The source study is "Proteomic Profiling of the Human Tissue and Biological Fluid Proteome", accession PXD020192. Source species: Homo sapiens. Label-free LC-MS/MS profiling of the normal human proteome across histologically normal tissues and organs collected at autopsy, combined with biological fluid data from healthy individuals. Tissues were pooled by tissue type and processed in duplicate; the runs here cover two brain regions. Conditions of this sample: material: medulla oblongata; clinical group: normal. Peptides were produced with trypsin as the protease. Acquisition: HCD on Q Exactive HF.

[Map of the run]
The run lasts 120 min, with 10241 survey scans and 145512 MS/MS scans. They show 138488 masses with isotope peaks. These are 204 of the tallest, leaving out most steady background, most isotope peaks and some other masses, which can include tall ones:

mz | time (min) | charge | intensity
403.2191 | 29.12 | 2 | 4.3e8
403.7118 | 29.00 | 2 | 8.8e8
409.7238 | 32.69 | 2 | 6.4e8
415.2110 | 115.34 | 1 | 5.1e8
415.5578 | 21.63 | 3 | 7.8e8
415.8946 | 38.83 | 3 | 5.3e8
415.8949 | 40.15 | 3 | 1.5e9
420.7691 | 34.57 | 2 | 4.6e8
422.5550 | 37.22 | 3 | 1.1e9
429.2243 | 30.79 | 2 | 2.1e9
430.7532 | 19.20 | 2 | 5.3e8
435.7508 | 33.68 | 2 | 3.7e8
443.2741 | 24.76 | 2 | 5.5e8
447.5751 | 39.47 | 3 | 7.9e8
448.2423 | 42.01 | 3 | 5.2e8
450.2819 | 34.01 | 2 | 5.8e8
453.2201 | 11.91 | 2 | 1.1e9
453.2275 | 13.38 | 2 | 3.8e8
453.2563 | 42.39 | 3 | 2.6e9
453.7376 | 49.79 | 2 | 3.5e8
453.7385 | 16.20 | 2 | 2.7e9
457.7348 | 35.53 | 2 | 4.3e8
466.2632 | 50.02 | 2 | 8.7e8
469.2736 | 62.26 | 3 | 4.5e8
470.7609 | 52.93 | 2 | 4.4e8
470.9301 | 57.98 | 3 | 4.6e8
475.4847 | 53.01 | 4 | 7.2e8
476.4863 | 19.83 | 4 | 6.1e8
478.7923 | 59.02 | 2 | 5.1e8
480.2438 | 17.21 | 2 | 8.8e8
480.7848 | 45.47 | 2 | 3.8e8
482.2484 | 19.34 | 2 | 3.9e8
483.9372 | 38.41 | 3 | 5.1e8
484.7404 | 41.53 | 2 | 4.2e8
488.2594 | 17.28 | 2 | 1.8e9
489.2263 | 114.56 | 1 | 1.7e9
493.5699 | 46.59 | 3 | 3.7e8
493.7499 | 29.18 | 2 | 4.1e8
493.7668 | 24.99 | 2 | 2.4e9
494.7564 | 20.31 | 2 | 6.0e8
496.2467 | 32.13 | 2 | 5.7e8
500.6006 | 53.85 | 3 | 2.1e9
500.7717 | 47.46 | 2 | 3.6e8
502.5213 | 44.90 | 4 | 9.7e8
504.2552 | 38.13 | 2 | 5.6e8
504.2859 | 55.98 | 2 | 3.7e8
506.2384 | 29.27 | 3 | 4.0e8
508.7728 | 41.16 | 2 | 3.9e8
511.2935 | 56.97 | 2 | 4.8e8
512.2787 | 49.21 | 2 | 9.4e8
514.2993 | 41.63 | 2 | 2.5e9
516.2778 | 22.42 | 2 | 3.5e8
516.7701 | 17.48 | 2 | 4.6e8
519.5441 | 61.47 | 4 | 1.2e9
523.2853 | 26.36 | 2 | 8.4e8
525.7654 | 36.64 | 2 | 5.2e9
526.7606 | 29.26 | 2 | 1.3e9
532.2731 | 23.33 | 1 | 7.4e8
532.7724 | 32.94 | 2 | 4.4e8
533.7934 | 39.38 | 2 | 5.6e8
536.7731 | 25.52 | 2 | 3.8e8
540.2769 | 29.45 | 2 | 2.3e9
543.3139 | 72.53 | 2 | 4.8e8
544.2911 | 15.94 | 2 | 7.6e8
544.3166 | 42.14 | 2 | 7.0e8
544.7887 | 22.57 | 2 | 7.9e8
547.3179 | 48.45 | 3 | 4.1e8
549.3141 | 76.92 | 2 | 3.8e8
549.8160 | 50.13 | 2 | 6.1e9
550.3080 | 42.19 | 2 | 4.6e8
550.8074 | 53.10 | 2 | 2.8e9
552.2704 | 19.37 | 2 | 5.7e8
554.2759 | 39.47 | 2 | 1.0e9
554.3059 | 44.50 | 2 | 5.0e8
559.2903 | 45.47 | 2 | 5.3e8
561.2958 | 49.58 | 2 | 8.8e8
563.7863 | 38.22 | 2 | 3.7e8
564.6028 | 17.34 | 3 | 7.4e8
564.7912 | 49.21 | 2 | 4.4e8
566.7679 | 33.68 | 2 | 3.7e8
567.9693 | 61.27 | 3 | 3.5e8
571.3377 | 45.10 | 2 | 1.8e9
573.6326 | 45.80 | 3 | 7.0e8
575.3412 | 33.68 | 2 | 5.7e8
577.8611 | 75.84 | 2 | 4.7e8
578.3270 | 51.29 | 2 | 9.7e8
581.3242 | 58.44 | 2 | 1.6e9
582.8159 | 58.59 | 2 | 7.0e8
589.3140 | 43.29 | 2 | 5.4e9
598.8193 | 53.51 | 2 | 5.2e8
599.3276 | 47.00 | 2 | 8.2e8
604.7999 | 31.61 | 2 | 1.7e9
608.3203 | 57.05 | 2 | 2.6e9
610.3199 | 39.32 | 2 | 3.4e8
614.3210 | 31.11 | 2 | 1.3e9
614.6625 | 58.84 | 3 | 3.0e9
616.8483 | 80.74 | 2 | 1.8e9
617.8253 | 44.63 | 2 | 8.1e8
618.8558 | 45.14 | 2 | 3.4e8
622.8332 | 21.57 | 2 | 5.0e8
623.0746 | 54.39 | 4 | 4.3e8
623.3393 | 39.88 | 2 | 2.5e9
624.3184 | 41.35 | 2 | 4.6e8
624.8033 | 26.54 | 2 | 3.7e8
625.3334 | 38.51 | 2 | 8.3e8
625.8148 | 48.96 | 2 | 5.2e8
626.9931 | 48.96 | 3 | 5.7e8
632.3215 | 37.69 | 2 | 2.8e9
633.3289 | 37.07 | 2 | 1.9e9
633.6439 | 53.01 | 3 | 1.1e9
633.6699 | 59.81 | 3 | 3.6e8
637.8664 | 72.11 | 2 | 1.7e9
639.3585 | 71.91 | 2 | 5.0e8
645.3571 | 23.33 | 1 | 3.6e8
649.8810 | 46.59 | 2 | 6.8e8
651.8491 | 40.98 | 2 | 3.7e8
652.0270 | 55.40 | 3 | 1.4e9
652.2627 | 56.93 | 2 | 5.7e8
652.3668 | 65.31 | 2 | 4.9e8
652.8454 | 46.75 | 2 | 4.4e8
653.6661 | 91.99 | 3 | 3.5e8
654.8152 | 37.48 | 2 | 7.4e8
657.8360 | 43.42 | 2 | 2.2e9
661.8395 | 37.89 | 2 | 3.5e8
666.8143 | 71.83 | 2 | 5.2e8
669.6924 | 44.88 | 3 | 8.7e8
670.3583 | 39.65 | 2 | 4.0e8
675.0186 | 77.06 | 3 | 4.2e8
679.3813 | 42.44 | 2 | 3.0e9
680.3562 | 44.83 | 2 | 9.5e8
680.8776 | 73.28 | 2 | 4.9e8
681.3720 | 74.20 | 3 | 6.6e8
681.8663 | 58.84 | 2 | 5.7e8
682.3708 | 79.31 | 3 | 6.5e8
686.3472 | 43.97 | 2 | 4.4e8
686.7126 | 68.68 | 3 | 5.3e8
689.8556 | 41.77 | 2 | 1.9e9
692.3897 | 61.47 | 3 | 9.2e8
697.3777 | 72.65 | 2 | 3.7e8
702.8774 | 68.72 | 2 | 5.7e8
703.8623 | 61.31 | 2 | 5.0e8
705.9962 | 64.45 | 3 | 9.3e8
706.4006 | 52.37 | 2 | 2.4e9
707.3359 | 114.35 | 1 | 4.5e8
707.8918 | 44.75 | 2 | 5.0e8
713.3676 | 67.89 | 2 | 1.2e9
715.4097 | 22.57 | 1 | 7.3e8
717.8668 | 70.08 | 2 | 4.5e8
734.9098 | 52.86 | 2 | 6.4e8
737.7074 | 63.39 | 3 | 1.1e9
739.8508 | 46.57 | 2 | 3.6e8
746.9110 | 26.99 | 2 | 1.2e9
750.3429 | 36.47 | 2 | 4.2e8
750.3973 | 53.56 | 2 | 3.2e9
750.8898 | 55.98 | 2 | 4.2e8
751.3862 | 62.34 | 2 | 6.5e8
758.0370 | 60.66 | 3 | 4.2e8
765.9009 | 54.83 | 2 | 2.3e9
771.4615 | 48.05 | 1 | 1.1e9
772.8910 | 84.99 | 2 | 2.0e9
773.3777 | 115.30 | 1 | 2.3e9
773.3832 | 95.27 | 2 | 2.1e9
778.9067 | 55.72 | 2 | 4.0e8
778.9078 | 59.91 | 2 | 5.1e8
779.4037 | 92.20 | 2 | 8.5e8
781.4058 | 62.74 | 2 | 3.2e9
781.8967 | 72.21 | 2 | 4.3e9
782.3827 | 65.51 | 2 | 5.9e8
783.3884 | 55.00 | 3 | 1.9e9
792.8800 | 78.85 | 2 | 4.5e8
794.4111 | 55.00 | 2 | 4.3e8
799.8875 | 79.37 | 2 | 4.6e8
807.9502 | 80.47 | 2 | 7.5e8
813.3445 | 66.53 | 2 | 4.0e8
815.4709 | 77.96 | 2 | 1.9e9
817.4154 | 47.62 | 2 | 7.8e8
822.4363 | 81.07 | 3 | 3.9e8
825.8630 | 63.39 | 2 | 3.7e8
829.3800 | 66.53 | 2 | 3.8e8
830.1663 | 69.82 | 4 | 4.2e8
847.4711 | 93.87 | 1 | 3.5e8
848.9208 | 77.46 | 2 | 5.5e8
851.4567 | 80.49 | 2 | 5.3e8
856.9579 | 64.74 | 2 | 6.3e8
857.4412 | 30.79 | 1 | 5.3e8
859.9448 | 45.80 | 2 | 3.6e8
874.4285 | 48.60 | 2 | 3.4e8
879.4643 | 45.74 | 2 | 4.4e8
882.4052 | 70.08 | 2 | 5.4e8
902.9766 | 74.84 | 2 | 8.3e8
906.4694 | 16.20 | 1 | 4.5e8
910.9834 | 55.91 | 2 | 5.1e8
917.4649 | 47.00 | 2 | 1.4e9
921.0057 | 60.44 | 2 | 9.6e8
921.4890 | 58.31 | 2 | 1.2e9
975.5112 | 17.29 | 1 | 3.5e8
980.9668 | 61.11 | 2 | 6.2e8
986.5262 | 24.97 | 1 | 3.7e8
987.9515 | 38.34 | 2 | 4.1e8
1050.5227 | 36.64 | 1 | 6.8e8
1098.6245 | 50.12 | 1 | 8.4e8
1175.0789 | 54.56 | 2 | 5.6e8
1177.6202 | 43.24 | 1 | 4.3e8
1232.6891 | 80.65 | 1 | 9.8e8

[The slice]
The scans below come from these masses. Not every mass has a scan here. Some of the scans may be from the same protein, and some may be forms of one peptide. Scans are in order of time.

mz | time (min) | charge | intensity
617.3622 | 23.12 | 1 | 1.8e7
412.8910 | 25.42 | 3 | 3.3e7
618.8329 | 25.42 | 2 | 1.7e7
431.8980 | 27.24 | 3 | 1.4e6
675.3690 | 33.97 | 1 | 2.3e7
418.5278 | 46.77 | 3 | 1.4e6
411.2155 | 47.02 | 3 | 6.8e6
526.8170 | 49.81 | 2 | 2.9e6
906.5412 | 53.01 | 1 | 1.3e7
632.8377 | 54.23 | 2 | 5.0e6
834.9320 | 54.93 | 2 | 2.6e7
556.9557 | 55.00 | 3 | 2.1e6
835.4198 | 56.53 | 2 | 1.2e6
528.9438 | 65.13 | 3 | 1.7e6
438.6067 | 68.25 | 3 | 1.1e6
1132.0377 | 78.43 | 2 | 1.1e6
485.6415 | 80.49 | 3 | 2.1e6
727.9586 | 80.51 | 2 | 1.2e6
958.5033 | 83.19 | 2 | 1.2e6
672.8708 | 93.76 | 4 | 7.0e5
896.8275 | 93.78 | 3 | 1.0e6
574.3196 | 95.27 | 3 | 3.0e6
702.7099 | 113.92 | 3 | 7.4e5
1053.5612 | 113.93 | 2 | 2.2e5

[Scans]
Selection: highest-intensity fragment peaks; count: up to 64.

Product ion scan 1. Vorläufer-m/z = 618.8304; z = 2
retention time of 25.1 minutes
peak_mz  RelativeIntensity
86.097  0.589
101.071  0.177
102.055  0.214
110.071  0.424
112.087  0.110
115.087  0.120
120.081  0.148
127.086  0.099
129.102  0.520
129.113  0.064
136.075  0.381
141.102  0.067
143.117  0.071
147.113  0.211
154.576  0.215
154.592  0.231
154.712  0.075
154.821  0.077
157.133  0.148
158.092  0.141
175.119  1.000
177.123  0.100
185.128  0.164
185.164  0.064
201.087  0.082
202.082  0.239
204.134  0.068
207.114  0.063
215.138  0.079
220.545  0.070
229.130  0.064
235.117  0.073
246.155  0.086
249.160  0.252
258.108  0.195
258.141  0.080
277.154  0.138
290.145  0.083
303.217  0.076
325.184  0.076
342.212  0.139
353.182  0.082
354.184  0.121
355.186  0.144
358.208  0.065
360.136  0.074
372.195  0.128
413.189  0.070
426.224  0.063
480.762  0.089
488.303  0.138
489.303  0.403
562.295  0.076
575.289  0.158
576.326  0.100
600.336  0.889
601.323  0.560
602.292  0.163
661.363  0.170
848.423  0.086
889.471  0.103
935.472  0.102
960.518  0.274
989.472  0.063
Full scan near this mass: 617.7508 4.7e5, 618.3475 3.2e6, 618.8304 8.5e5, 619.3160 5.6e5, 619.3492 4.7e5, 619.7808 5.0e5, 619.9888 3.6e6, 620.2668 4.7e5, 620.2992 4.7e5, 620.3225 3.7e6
Peak identities: 175.119 y1 | 303.217 y2 | 661.363 y6 | 889.471 y8 | 960.518 y9 | 480.762 y9^2+ | 277.154 b2 | 158.092 y1-NH3 | 249.160 a2 | 86.097 Imm-L/I | 102.055 Imm-E | 112.087 Imm-R-NH3 | 129.113 Imm-R | 136.075 Imm-Y
Leading candidate: YLAEVATGEKR - high

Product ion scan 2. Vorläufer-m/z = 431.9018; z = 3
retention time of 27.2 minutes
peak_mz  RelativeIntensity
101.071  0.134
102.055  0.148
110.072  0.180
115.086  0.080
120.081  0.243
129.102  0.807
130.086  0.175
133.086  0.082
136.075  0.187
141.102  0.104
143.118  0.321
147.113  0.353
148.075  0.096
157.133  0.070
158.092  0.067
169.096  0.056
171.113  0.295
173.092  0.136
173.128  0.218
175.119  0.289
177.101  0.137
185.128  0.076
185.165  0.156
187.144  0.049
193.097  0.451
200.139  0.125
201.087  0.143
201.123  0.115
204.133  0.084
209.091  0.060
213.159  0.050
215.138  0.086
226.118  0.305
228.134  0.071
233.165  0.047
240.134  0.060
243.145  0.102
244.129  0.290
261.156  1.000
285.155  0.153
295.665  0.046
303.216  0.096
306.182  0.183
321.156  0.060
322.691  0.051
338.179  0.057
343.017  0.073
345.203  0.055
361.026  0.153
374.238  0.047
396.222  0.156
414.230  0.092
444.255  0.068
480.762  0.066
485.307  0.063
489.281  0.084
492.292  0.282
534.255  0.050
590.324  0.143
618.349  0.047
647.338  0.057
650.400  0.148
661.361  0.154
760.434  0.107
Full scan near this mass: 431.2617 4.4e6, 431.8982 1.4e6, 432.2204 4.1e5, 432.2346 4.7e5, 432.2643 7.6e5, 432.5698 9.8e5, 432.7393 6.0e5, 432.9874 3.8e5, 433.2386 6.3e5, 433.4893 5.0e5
Peak identities: 175.119 y1 | 303.216 y2 | 489.281 y4 | 590.324 y5 | 295.665 y5^2+ | 661.361 y6 | 760.434 y7 | 480.762 y9^2+ | 534.255 b4 | 158.092 y1-NH3 | 193.097 a1 | 306.182 a2 | 647.338 p^2+ | 102.055 Imm-E | 136.075 Imm-Y
Leading candidate: [+57.0215]-YLAEVATGEKR - low

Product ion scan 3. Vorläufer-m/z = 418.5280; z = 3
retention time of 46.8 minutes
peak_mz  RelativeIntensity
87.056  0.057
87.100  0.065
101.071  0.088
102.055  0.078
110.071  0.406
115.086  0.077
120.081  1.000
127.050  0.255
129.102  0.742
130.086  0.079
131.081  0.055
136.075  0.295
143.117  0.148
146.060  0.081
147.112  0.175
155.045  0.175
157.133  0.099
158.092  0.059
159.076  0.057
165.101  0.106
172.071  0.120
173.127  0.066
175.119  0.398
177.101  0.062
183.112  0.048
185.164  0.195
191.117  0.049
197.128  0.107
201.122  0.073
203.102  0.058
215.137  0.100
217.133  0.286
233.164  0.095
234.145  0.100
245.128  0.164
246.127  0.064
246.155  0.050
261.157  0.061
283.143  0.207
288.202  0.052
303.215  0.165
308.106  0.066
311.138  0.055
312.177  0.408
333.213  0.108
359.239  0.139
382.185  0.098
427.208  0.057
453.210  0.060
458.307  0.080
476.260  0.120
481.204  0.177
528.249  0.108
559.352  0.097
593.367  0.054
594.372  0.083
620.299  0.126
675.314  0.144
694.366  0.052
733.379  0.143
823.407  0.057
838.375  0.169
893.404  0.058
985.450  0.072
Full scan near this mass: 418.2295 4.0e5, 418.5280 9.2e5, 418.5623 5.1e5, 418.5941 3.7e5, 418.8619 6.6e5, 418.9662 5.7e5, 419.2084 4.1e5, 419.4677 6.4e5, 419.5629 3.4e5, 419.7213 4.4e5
Peak identities: 175.119 y1 | 312.177 y2 | 427.208 y3 | 528.249 y4 | 675.314 y5 | 838.375 y6 | 985.450 y7 | 172.071 b2 | 158.092 y1-NH3 | 155.045 b2-NH3 | 87.056 Imm-N | 110.071 Imm-H | 120.081 Imm-F | 136.075 Imm-Y
Leading candidate: GNPFYFTDHR - very high

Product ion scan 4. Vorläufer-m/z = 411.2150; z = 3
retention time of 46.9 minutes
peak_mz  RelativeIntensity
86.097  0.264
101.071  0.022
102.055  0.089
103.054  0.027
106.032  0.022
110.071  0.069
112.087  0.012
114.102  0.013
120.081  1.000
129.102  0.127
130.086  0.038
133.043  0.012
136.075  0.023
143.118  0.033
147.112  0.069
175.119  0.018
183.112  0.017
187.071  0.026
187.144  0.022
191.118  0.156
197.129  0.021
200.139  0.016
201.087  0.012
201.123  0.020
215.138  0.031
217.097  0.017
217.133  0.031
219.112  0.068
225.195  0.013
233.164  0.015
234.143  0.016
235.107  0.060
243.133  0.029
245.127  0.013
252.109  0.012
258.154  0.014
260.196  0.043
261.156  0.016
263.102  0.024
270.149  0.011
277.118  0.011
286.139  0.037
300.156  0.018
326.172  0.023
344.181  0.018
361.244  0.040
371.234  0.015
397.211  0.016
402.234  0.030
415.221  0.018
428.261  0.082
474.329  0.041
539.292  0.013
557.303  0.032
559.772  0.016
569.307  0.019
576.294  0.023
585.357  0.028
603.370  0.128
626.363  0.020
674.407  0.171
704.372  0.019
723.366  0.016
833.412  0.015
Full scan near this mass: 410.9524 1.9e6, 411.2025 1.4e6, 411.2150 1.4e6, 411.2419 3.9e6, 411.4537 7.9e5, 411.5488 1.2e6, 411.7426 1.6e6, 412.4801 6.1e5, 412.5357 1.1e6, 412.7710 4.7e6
Peak identities: 147.112 y1 | 234.143 y2 | 402.234 y4 | 559.772 y9^2+ | 129.102 y1-H2O | 130.086 y1-NH3 | 86.097 Imm-L/I | 101.071 Imm-Q | 110.071 Imm-H | 133.043 Imm-C(cam) | 136.075 Imm-Y
Leading candidate: LC[+57.0215]QYHKPASK - low

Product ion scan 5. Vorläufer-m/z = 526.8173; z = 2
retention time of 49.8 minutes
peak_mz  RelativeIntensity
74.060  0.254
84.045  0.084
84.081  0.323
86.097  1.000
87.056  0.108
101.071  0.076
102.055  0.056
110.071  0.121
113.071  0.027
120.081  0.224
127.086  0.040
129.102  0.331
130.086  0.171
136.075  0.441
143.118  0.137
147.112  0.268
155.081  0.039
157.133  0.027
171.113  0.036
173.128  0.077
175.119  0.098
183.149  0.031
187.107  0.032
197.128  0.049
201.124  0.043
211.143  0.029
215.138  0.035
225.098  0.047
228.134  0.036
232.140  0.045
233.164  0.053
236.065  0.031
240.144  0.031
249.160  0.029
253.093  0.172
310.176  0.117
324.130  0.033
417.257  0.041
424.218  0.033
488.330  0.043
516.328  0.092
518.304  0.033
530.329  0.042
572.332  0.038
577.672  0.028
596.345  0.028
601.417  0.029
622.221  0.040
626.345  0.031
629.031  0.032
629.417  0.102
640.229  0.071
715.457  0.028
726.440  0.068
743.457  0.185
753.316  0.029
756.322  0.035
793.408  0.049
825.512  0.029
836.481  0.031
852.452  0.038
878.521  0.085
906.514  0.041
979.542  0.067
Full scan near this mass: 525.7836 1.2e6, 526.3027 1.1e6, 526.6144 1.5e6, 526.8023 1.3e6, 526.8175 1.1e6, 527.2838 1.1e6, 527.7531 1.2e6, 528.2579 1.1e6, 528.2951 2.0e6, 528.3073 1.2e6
Peak identities: 147.112 y1 | 310.176 y2 | 424.218 y3 | 417.257 b3 | 516.328 b4 | 629.417 b5 | 743.457 b6 | 906.514 b7 | 129.102 y1-H2O | 130.086 y1-NH3 | 488.330 a4 | 601.417 a5 | 715.457 a6 | 878.521 a7 | 518.304 p-NH3^2+ | 228.134 internal LN | 84.081 Imm-K-NH3 | 86.097 Imm-L/I | 87.056 Imm-N | 120.081 Imm-F | 136.075 Imm-Y
Leading candidate: RFLVLNYK - very high

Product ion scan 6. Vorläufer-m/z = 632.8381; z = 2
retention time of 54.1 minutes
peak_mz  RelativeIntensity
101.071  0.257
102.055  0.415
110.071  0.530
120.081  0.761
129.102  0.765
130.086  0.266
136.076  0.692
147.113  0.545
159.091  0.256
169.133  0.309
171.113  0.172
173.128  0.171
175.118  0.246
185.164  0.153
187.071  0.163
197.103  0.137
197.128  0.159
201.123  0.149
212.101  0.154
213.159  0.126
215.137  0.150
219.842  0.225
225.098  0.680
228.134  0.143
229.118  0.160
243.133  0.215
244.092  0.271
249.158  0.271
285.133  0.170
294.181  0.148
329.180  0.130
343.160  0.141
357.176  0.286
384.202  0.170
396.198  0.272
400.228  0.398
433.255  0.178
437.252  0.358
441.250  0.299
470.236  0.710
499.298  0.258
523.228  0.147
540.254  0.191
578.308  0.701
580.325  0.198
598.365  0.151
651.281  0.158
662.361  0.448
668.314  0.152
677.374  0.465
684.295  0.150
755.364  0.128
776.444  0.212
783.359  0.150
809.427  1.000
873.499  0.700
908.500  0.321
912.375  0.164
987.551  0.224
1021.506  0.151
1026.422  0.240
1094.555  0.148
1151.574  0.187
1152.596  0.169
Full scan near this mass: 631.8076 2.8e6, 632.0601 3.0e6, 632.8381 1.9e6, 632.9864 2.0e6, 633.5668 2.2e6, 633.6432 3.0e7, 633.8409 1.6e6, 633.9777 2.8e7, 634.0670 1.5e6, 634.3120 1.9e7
Peak identities: 175.118 y1 | 400.228 y4 | 499.298 y5 | 662.361 y6 | 809.427 y7 | 908.500 y8 | 1094.555 y10 | 1151.574 y11 | 171.113 b2 | 228.134 b3 | 357.176 b4 | 329.180 a4 | 244.092 internal GGE | 343.160 internal GGEV | 102.055 Imm-E | 120.081 Imm-F | 136.076 Imm-Y
Leading candidate: LGGEVFYVGPAR - very high

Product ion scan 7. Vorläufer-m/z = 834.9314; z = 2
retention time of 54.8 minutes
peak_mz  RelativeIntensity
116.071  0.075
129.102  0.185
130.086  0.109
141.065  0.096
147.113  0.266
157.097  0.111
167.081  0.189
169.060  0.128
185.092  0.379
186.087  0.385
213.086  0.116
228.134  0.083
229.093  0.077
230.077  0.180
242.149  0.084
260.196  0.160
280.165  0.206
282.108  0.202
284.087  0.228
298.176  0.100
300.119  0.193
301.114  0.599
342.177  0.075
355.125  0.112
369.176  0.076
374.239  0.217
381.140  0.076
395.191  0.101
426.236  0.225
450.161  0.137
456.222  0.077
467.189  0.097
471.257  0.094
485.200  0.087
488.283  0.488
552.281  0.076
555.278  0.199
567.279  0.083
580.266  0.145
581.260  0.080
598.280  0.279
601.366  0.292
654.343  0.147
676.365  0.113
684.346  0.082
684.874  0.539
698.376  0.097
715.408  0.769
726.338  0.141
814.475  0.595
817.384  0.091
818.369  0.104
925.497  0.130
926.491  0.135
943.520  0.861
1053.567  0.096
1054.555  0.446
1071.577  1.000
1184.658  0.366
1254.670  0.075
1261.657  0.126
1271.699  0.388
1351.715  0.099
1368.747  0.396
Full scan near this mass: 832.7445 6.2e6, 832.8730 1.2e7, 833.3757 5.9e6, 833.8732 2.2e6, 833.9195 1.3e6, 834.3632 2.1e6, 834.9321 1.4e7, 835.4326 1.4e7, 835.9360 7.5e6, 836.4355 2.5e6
Peak identities: 147.113 y1 | 260.196 y2 | 374.239 y3 | 488.283 y4 | 601.366 y5 | 715.408 y6 | 814.475 y7 | 943.520 y8 | 1071.577 y9 | 1184.658 y10 | 1271.699 y11 | 1368.747 y12 | 684.874 y12^2+ | 186.087 b2 | 301.114 b3 | 485.200 b5 | 598.280 b6 | 726.338 b7 | 129.102 y1-H2O | 130.086 y1-NH3 | 471.257 y4-NH3 | 698.376 y6-NH3 | 925.497 y8-H2O | 926.491 y8-NH3 | 1053.567 y9-H2O | 1054.555 y9-NH3 | 1254.670 y11-NH3 | 1351.715 y12-NH3 | 676.365 y12-NH3^2+ | 169.060 b2-NH3 | 284.087 b3-NH3 | 381.140 b4-NH3 | 467.189 b5-H2O | 580.266 b6-H2O | 581.260 b6-NH3 | 157.097 internal PS-CO | 167.081 internal PS-H2O | 185.092 internal PS | 213.086 internal DP | 228.134 internal NL | 229.093 internal NN | 230.077 internal ND | 242.149 internal LQ | 280.165 internal PSL-H2O | 282.108 internal DPS-H2O | 298.176 internal PSL | 300.119 internal DPS | 342.177 internal NLN | 426.236 internal PSLQ | 456.222 internal NLNN | 555.278 internal PSLQE | 654.343 internal PSLQEV
Leading candidate: ANDPSLQEVNLNNIK - very high

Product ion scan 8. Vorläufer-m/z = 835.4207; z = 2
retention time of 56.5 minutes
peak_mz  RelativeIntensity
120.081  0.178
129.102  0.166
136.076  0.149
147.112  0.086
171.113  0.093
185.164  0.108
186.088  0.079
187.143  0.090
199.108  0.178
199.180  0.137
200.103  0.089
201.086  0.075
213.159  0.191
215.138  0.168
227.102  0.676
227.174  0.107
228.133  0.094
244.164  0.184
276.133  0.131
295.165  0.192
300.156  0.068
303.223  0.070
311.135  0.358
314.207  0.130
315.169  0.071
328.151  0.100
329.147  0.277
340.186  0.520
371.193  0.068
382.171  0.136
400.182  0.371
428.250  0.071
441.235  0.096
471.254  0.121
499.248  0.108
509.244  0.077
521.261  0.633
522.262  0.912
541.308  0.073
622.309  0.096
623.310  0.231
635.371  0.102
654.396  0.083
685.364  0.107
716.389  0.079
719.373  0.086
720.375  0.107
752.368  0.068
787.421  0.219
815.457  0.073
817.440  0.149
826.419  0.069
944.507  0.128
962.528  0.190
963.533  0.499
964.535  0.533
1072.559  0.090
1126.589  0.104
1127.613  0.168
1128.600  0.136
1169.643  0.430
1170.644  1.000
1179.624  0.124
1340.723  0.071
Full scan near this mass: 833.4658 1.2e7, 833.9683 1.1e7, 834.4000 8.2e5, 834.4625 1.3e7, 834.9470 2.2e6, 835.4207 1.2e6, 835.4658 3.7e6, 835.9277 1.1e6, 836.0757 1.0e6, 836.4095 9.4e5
Relative to scan 7, the neutral mass is about 0.98 Da heavier. The peaks in common include scan 7's b2 and y1. Shifted by that mass, divided by the ion's charge: that scan's y6 to 716.389, y7 to 815.457, y8 to 944.507, y9 to 1072.559, y12^2+ to 685.364.
Peak identities: 147.112 y1 | 716.389 y6 | 815.457 y7 | 944.507 y8 | 1072.559 y9 | 685.364 y12^2+ | 186.088 b2 | 129.102 y1-H2O | 471.254 y4-NH3 | 826.419 p-H2O^2+
Leading candidate: ANDPSLQEVN[+0.9840]LNNIK - low; ANDPSLQEVNLN[+0.9840]NIK - very low; ANDPSLQEVNLNN[+0.9840]IK - very low
These differ only in where the modification sits.

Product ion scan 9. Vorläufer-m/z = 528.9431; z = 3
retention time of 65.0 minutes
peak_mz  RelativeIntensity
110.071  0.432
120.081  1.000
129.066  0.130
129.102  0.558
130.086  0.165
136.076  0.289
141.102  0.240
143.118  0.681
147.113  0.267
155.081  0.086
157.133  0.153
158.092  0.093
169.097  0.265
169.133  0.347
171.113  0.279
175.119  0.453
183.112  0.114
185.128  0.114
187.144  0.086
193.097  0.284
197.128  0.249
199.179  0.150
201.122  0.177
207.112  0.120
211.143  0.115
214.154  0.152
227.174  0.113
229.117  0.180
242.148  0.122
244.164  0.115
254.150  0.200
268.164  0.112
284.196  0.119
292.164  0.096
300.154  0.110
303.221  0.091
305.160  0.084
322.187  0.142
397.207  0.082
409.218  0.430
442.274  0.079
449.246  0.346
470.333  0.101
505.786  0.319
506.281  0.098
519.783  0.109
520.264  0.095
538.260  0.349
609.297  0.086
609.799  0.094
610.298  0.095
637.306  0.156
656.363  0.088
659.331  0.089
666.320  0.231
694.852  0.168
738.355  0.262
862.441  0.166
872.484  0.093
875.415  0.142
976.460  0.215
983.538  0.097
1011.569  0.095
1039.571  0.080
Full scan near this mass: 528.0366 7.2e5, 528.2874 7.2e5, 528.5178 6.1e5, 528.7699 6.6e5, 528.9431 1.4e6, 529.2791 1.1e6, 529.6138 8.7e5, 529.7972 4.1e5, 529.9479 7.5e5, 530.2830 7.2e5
Peak identities: 175.119 y1 | 637.306 y4 | 738.355 y5 | 875.415 y6 | 976.460 y7 | 609.799 y9^2+ | 659.331 y10^2+ | 694.852 y11^2+ | 197.128 b2 | 268.164 b3 | 158.092 y1-NH3 | 169.133 a2 | 300.154 internal AVE | 397.207 internal PAVE | 110.071 Imm-H | 120.081 Imm-F | 610.298 y9^2+ iso1
Leading candidate: VPAVEITHTFWER - very high

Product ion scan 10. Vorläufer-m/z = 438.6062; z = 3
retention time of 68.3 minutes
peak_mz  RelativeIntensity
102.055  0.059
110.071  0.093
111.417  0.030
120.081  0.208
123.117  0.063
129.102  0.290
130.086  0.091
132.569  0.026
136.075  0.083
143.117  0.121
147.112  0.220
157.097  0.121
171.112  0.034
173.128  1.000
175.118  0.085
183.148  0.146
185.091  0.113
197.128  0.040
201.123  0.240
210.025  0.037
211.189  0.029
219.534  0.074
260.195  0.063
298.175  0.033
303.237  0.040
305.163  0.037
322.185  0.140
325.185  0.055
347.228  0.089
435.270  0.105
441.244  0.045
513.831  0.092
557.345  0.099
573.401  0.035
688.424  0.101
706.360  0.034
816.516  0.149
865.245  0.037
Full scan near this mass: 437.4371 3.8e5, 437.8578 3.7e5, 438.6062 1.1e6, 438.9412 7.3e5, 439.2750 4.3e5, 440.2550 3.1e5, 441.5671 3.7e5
Peak identities: 147.112 y1 | 260.195 y2 | 347.228 y3 | 573.401 y5 | 688.424 y6 | 816.516 y7 | 513.831 y9^2+ | 557.345 y10^2+ | 201.123 b2 | 129.102 y1-H2O | 130.086 y1-NH3 | 173.128 a2 | 157.097 internal SP-CO | 185.091 internal SP | 298.175 internal LSP
Leading candidate: SLSPIKDIISLK - very high

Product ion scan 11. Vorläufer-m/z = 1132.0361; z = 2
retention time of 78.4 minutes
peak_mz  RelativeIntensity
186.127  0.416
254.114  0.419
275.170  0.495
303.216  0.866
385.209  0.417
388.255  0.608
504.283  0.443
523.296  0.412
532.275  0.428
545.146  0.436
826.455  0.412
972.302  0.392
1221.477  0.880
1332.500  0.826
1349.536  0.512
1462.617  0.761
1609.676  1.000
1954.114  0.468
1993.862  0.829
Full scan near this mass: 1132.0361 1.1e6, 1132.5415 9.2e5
Peak identities: 275.170 y3 | 388.255 y4 | 1221.477 y11 | 1349.536 y12 | 1462.617 y13 | 1609.676 y14 | 1993.862 y18 | 1332.500 y12-NH3 | 523.296 b6-H2O | 385.209 internal IPSS | 532.275 internal PSSLF
Leading candidate: GVIPSSLFLQDDEDDDELAGK - high

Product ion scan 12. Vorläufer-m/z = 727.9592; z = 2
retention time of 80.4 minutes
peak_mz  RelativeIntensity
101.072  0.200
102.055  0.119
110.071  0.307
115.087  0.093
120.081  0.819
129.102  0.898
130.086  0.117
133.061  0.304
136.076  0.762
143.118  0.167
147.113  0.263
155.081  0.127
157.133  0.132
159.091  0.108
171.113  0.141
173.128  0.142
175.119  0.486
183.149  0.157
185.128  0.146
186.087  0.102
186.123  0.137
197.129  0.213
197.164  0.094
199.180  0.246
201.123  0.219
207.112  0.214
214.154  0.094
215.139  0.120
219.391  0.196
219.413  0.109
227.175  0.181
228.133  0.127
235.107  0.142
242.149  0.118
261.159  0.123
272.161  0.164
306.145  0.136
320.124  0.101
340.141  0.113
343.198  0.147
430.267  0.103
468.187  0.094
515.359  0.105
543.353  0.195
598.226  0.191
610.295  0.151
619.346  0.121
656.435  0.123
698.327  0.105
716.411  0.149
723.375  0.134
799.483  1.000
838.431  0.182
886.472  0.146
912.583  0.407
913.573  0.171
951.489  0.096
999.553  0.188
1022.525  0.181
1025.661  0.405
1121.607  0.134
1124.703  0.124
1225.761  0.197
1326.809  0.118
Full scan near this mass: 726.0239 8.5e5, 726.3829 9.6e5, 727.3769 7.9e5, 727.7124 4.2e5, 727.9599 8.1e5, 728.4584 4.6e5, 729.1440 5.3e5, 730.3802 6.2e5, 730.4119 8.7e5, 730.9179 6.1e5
Peak identities: 175.119 y1 | 799.483 y7 | 912.583 y8 | 1025.661 y9 | 1124.703 y10 | 1225.761 y11 | 1326.809 y12 | 430.267 b4 | 543.353 b5 | 656.435 b6 | 515.359 a5 | 120.081 Imm-F
Leading candidate: KTTVILPLAPFVR - very high

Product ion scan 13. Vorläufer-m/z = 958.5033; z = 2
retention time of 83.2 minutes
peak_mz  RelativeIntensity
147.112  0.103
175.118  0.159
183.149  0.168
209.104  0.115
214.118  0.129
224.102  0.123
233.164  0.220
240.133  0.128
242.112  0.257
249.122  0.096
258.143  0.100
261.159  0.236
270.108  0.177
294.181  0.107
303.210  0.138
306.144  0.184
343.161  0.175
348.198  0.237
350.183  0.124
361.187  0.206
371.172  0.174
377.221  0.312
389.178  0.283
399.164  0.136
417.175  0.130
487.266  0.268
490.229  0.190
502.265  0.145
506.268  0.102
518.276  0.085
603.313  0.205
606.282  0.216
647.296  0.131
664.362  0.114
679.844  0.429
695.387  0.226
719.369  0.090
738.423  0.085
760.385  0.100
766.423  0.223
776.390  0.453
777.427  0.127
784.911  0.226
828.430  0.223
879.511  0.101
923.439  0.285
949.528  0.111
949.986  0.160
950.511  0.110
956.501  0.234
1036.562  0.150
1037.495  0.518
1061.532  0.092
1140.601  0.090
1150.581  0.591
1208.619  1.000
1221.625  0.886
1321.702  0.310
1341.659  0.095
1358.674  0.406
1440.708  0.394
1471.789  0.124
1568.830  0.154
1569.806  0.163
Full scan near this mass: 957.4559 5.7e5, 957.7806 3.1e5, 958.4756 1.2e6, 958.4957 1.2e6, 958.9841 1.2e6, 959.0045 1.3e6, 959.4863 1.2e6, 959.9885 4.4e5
Peak identities: 175.118 y1 | 377.221 y3 | 606.282 y6 | 719.369 y7 | 776.390 y8 | 1037.495 y10 | 1150.581 y11 | 1221.625 y12 | 1358.674 y13 | 679.844 y13^2+ | 1471.789 y14 | 1568.830 y15 | 784.911 y15^2+ | 828.430 y16^2+ | 261.159 b2 | 348.198 b3 | 695.387 b6 | 766.423 b7 | 879.511 b8 | 1140.601 b10 | 1341.659 y13-NH3 | 233.164 a2 | 949.986 p-NH3^2+ | 209.104 internal HA | 343.161 internal IGGD
Leading candidate: LFSPLHALNFGIGGDTTR - very high

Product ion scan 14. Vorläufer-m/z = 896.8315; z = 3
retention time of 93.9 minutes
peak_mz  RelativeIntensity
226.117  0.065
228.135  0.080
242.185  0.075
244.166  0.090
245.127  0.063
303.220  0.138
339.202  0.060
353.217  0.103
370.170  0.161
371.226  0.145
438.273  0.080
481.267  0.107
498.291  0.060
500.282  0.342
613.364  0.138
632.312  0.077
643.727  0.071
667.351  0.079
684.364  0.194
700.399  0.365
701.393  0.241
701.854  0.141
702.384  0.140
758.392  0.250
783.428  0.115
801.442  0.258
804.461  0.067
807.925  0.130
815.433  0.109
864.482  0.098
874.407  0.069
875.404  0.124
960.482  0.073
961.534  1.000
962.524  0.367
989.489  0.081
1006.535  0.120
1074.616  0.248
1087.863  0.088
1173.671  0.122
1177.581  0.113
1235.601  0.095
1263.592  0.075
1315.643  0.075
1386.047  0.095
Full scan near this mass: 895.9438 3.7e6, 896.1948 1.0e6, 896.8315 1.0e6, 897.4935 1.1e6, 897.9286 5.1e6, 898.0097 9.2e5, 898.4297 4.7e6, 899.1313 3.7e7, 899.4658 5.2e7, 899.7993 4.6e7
Peak identities: 864.482 y8 | 961.534 y9 | 481.267 y9^2+ | 1074.616 y10 | 1173.671 y11 | 242.185 b2 | 371.226 b3 | 1177.581 b9 | 701.854 b12^2+ | 758.392 b13^2+ | 807.925 b14^2+ | 613.364 y6-NH3 | 353.217 b3-H2O | 226.117 internal PGA | 245.127 internal PF | 339.202 internal PGAL
Leading candidate: IKEWVDKYDPGALVIPFSGALELK - high

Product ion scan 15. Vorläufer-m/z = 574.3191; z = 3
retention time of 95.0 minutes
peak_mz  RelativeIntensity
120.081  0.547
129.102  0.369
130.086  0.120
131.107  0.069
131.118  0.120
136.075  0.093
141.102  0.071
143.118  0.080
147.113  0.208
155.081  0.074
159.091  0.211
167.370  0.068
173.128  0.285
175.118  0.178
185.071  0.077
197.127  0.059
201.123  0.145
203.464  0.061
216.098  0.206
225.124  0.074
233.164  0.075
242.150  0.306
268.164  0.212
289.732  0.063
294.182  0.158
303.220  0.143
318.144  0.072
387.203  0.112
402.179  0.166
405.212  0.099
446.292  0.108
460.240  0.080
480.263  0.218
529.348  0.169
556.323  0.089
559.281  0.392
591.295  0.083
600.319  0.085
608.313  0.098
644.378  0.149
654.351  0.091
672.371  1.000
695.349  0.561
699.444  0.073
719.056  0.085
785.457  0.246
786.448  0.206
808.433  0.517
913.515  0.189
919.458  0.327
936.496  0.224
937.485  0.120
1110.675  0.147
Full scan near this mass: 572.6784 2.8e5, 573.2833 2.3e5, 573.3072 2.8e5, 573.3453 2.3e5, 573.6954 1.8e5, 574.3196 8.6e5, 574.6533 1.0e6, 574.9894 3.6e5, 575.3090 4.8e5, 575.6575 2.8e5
Peak identities: 147.113 y1 | 294.182 y2 | 480.263 y3 | 608.313 y4 | 695.349 y5 | 808.433 y6 | 936.496 y7 | 405.212 b3 | 559.281 b5 | 672.371 b6 | 785.457 b7 | 913.515 b8 | 129.102 y1-H2O | 130.086 y1-NH3 | 591.295 y4-NH3 | 919.458 y7-NH3 | 460.240 y7-NH3^2+ | 387.203 b3-H2O | 654.351 b6-H2O | 644.378 a6 | 155.081 internal PG | 173.128 internal LS-CO | 201.123 internal LS | 216.098 internal SQ | 242.150 internal LQ | 268.164 internal PGI | 402.179 internal SQW | 120.081 Imm-F | 159.091 Imm-W
Leading candidate: KFEPGILQLSQWFK - very high

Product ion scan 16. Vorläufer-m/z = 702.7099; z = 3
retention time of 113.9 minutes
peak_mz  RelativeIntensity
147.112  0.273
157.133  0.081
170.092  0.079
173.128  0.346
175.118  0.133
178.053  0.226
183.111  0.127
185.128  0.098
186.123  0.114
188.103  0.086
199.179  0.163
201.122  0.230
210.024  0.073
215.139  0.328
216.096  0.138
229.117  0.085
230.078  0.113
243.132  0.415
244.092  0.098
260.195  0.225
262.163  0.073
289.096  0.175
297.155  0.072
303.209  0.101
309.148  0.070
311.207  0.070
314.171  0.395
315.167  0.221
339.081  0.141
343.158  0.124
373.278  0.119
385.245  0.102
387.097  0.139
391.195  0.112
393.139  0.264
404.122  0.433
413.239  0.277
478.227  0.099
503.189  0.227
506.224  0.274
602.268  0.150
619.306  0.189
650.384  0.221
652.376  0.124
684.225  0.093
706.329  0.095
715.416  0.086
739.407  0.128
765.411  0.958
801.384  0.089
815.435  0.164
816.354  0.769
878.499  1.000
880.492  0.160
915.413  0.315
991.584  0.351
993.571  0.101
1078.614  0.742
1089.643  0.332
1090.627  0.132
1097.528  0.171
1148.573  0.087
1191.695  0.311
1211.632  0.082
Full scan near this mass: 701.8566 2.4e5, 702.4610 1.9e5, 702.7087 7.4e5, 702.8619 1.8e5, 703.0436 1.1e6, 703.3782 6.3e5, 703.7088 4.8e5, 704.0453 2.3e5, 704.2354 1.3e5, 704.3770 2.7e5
Peak identities: 147.112 y1 | 260.195 y2 | 373.278 y3 | 650.384 y5 | 765.411 y6 | 878.499 y7 | 991.584 y8 | 1078.614 y9 | 1191.695 y10 | 243.132 b2 | 314.171 b3 | 413.239 b4 | 816.354 b7 | 915.413 b8 | 1097.528 b10-H2O | 215.139 a2 | 385.245 a4 | 173.128 internal LS-CO | 183.111 internal LS-H2O | 201.122 internal LS | 216.096 internal QD-CO | 229.117 internal LD | 230.078 internal DN | 244.092 internal QD | 289.096 internal C[+57.0215]Q | 343.158 internal QDV | 391.195 internal NYL | 393.139 internal DNY | 404.122 internal C[+57.0215]QD | 503.189 internal VC[+57.0215]QD | 506.224 internal LDNY
Leading candidate: LEAVC[+57.0215]QDVLSLLDNYLIK - very high

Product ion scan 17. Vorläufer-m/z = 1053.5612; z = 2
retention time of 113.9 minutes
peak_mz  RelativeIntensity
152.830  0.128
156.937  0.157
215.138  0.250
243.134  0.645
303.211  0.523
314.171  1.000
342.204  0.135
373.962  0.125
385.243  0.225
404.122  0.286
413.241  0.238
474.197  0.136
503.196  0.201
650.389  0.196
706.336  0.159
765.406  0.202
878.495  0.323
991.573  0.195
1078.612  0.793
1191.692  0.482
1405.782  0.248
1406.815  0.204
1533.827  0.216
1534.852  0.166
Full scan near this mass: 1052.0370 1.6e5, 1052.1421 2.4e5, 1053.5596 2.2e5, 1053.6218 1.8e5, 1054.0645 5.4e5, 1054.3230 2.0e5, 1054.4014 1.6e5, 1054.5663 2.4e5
The same neutral mass as scan 16, in a different charge state and at about the same time. Shared peaks include that scan's b3, b4, y5, y6, y7, y8, y9 and y10.
Peak identities: 650.389 y5 | 765.406 y6 | 878.495 y7 | 991.573 y8 | 1078.612 y9 | 1191.692 y10 | 1405.782 y12 | 1533.827 y13 | 243.134 b2 | 314.171 b3 | 413.241 b4 | 215.138 a2 | 385.243 a4 | 342.204 internal LLD | 404.122 internal C[+57.0215]QD
Leading candidate: LEAVC[+57.0215]QDVLSLLDNYLIK - very high

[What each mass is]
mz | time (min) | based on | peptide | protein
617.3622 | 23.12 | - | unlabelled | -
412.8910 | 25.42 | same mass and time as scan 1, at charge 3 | YLAEVATGEKR | YWHAG
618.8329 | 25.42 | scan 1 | YLAEVATGEKR | YWHAG
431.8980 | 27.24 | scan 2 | [+57.0215]-YLAEVATGEKR (only a guess) | YWHAG, if the peptide is right
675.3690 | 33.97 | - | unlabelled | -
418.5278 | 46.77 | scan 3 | GNPFYFTDHR | CHL1
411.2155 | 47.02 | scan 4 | LC[+57.0215]QYHKPASK (uncertain) | OLA1, if the peptide is right
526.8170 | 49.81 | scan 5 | RFLVLNYK | PTGR2
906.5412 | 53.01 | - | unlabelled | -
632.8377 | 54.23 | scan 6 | LGGEVFYVGPAR | NCAN
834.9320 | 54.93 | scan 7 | ANDPSLQEVNLNNIK | TMOD2
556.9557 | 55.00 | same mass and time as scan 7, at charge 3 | ANDPSLQEVNLNNIK | TMOD2
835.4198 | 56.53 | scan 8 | ANDPSLQEVN[+0.9840]LNNIK (uncertain) | TMOD2, if the peptide is right
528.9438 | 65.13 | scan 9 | VPAVEITHTFWER | MAOA
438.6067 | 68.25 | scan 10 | SLSPIKDIISLK | CNTNAP4
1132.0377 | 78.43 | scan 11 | GVIPSSLFLQDDEDDDELAGK | WFS1
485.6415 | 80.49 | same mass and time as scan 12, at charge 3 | KTTVILPLAPFVR | CHL1
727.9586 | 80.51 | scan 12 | KTTVILPLAPFVR | CHL1
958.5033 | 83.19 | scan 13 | LFSPLHALNFGIGGDTTR | PAFAH1B2
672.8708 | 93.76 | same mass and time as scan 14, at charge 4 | IKEWVDKYDPGALVIPFSGALELK | OLA1
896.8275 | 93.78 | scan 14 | IKEWVDKYDPGALVIPFSGALELK | OLA1
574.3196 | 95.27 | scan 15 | KFEPGILQLSQWFK | PTGR2
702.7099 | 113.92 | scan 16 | LEAVC[+57.0215]QDVLSLLDNYLIK | YWHAG
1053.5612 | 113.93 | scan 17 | LEAVC[+57.0215]QDVLSLLDNYLIK | YWHAG

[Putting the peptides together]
- Scans 1, 16 and 17: 2 peptides of 14-3-3 protein gamma (YWHAG, P61981). These scans cover residues 93-110 and 133-143 of its 247 residues. Scan 2 may belong here too.
- Scans 3 and 12: 2 peptides of Neural cell adhesion molecule L1-like protein (CHL1, O00533). These scans cover residues 73-82 and 669-681 of its 1208 residues.
- Scans 5 and 15: 2 peptides of Prostaglandin reductase 2 (PTGR2, Q8N8N7). These scans cover residues 286-293 and 295-308 of its 351 residues.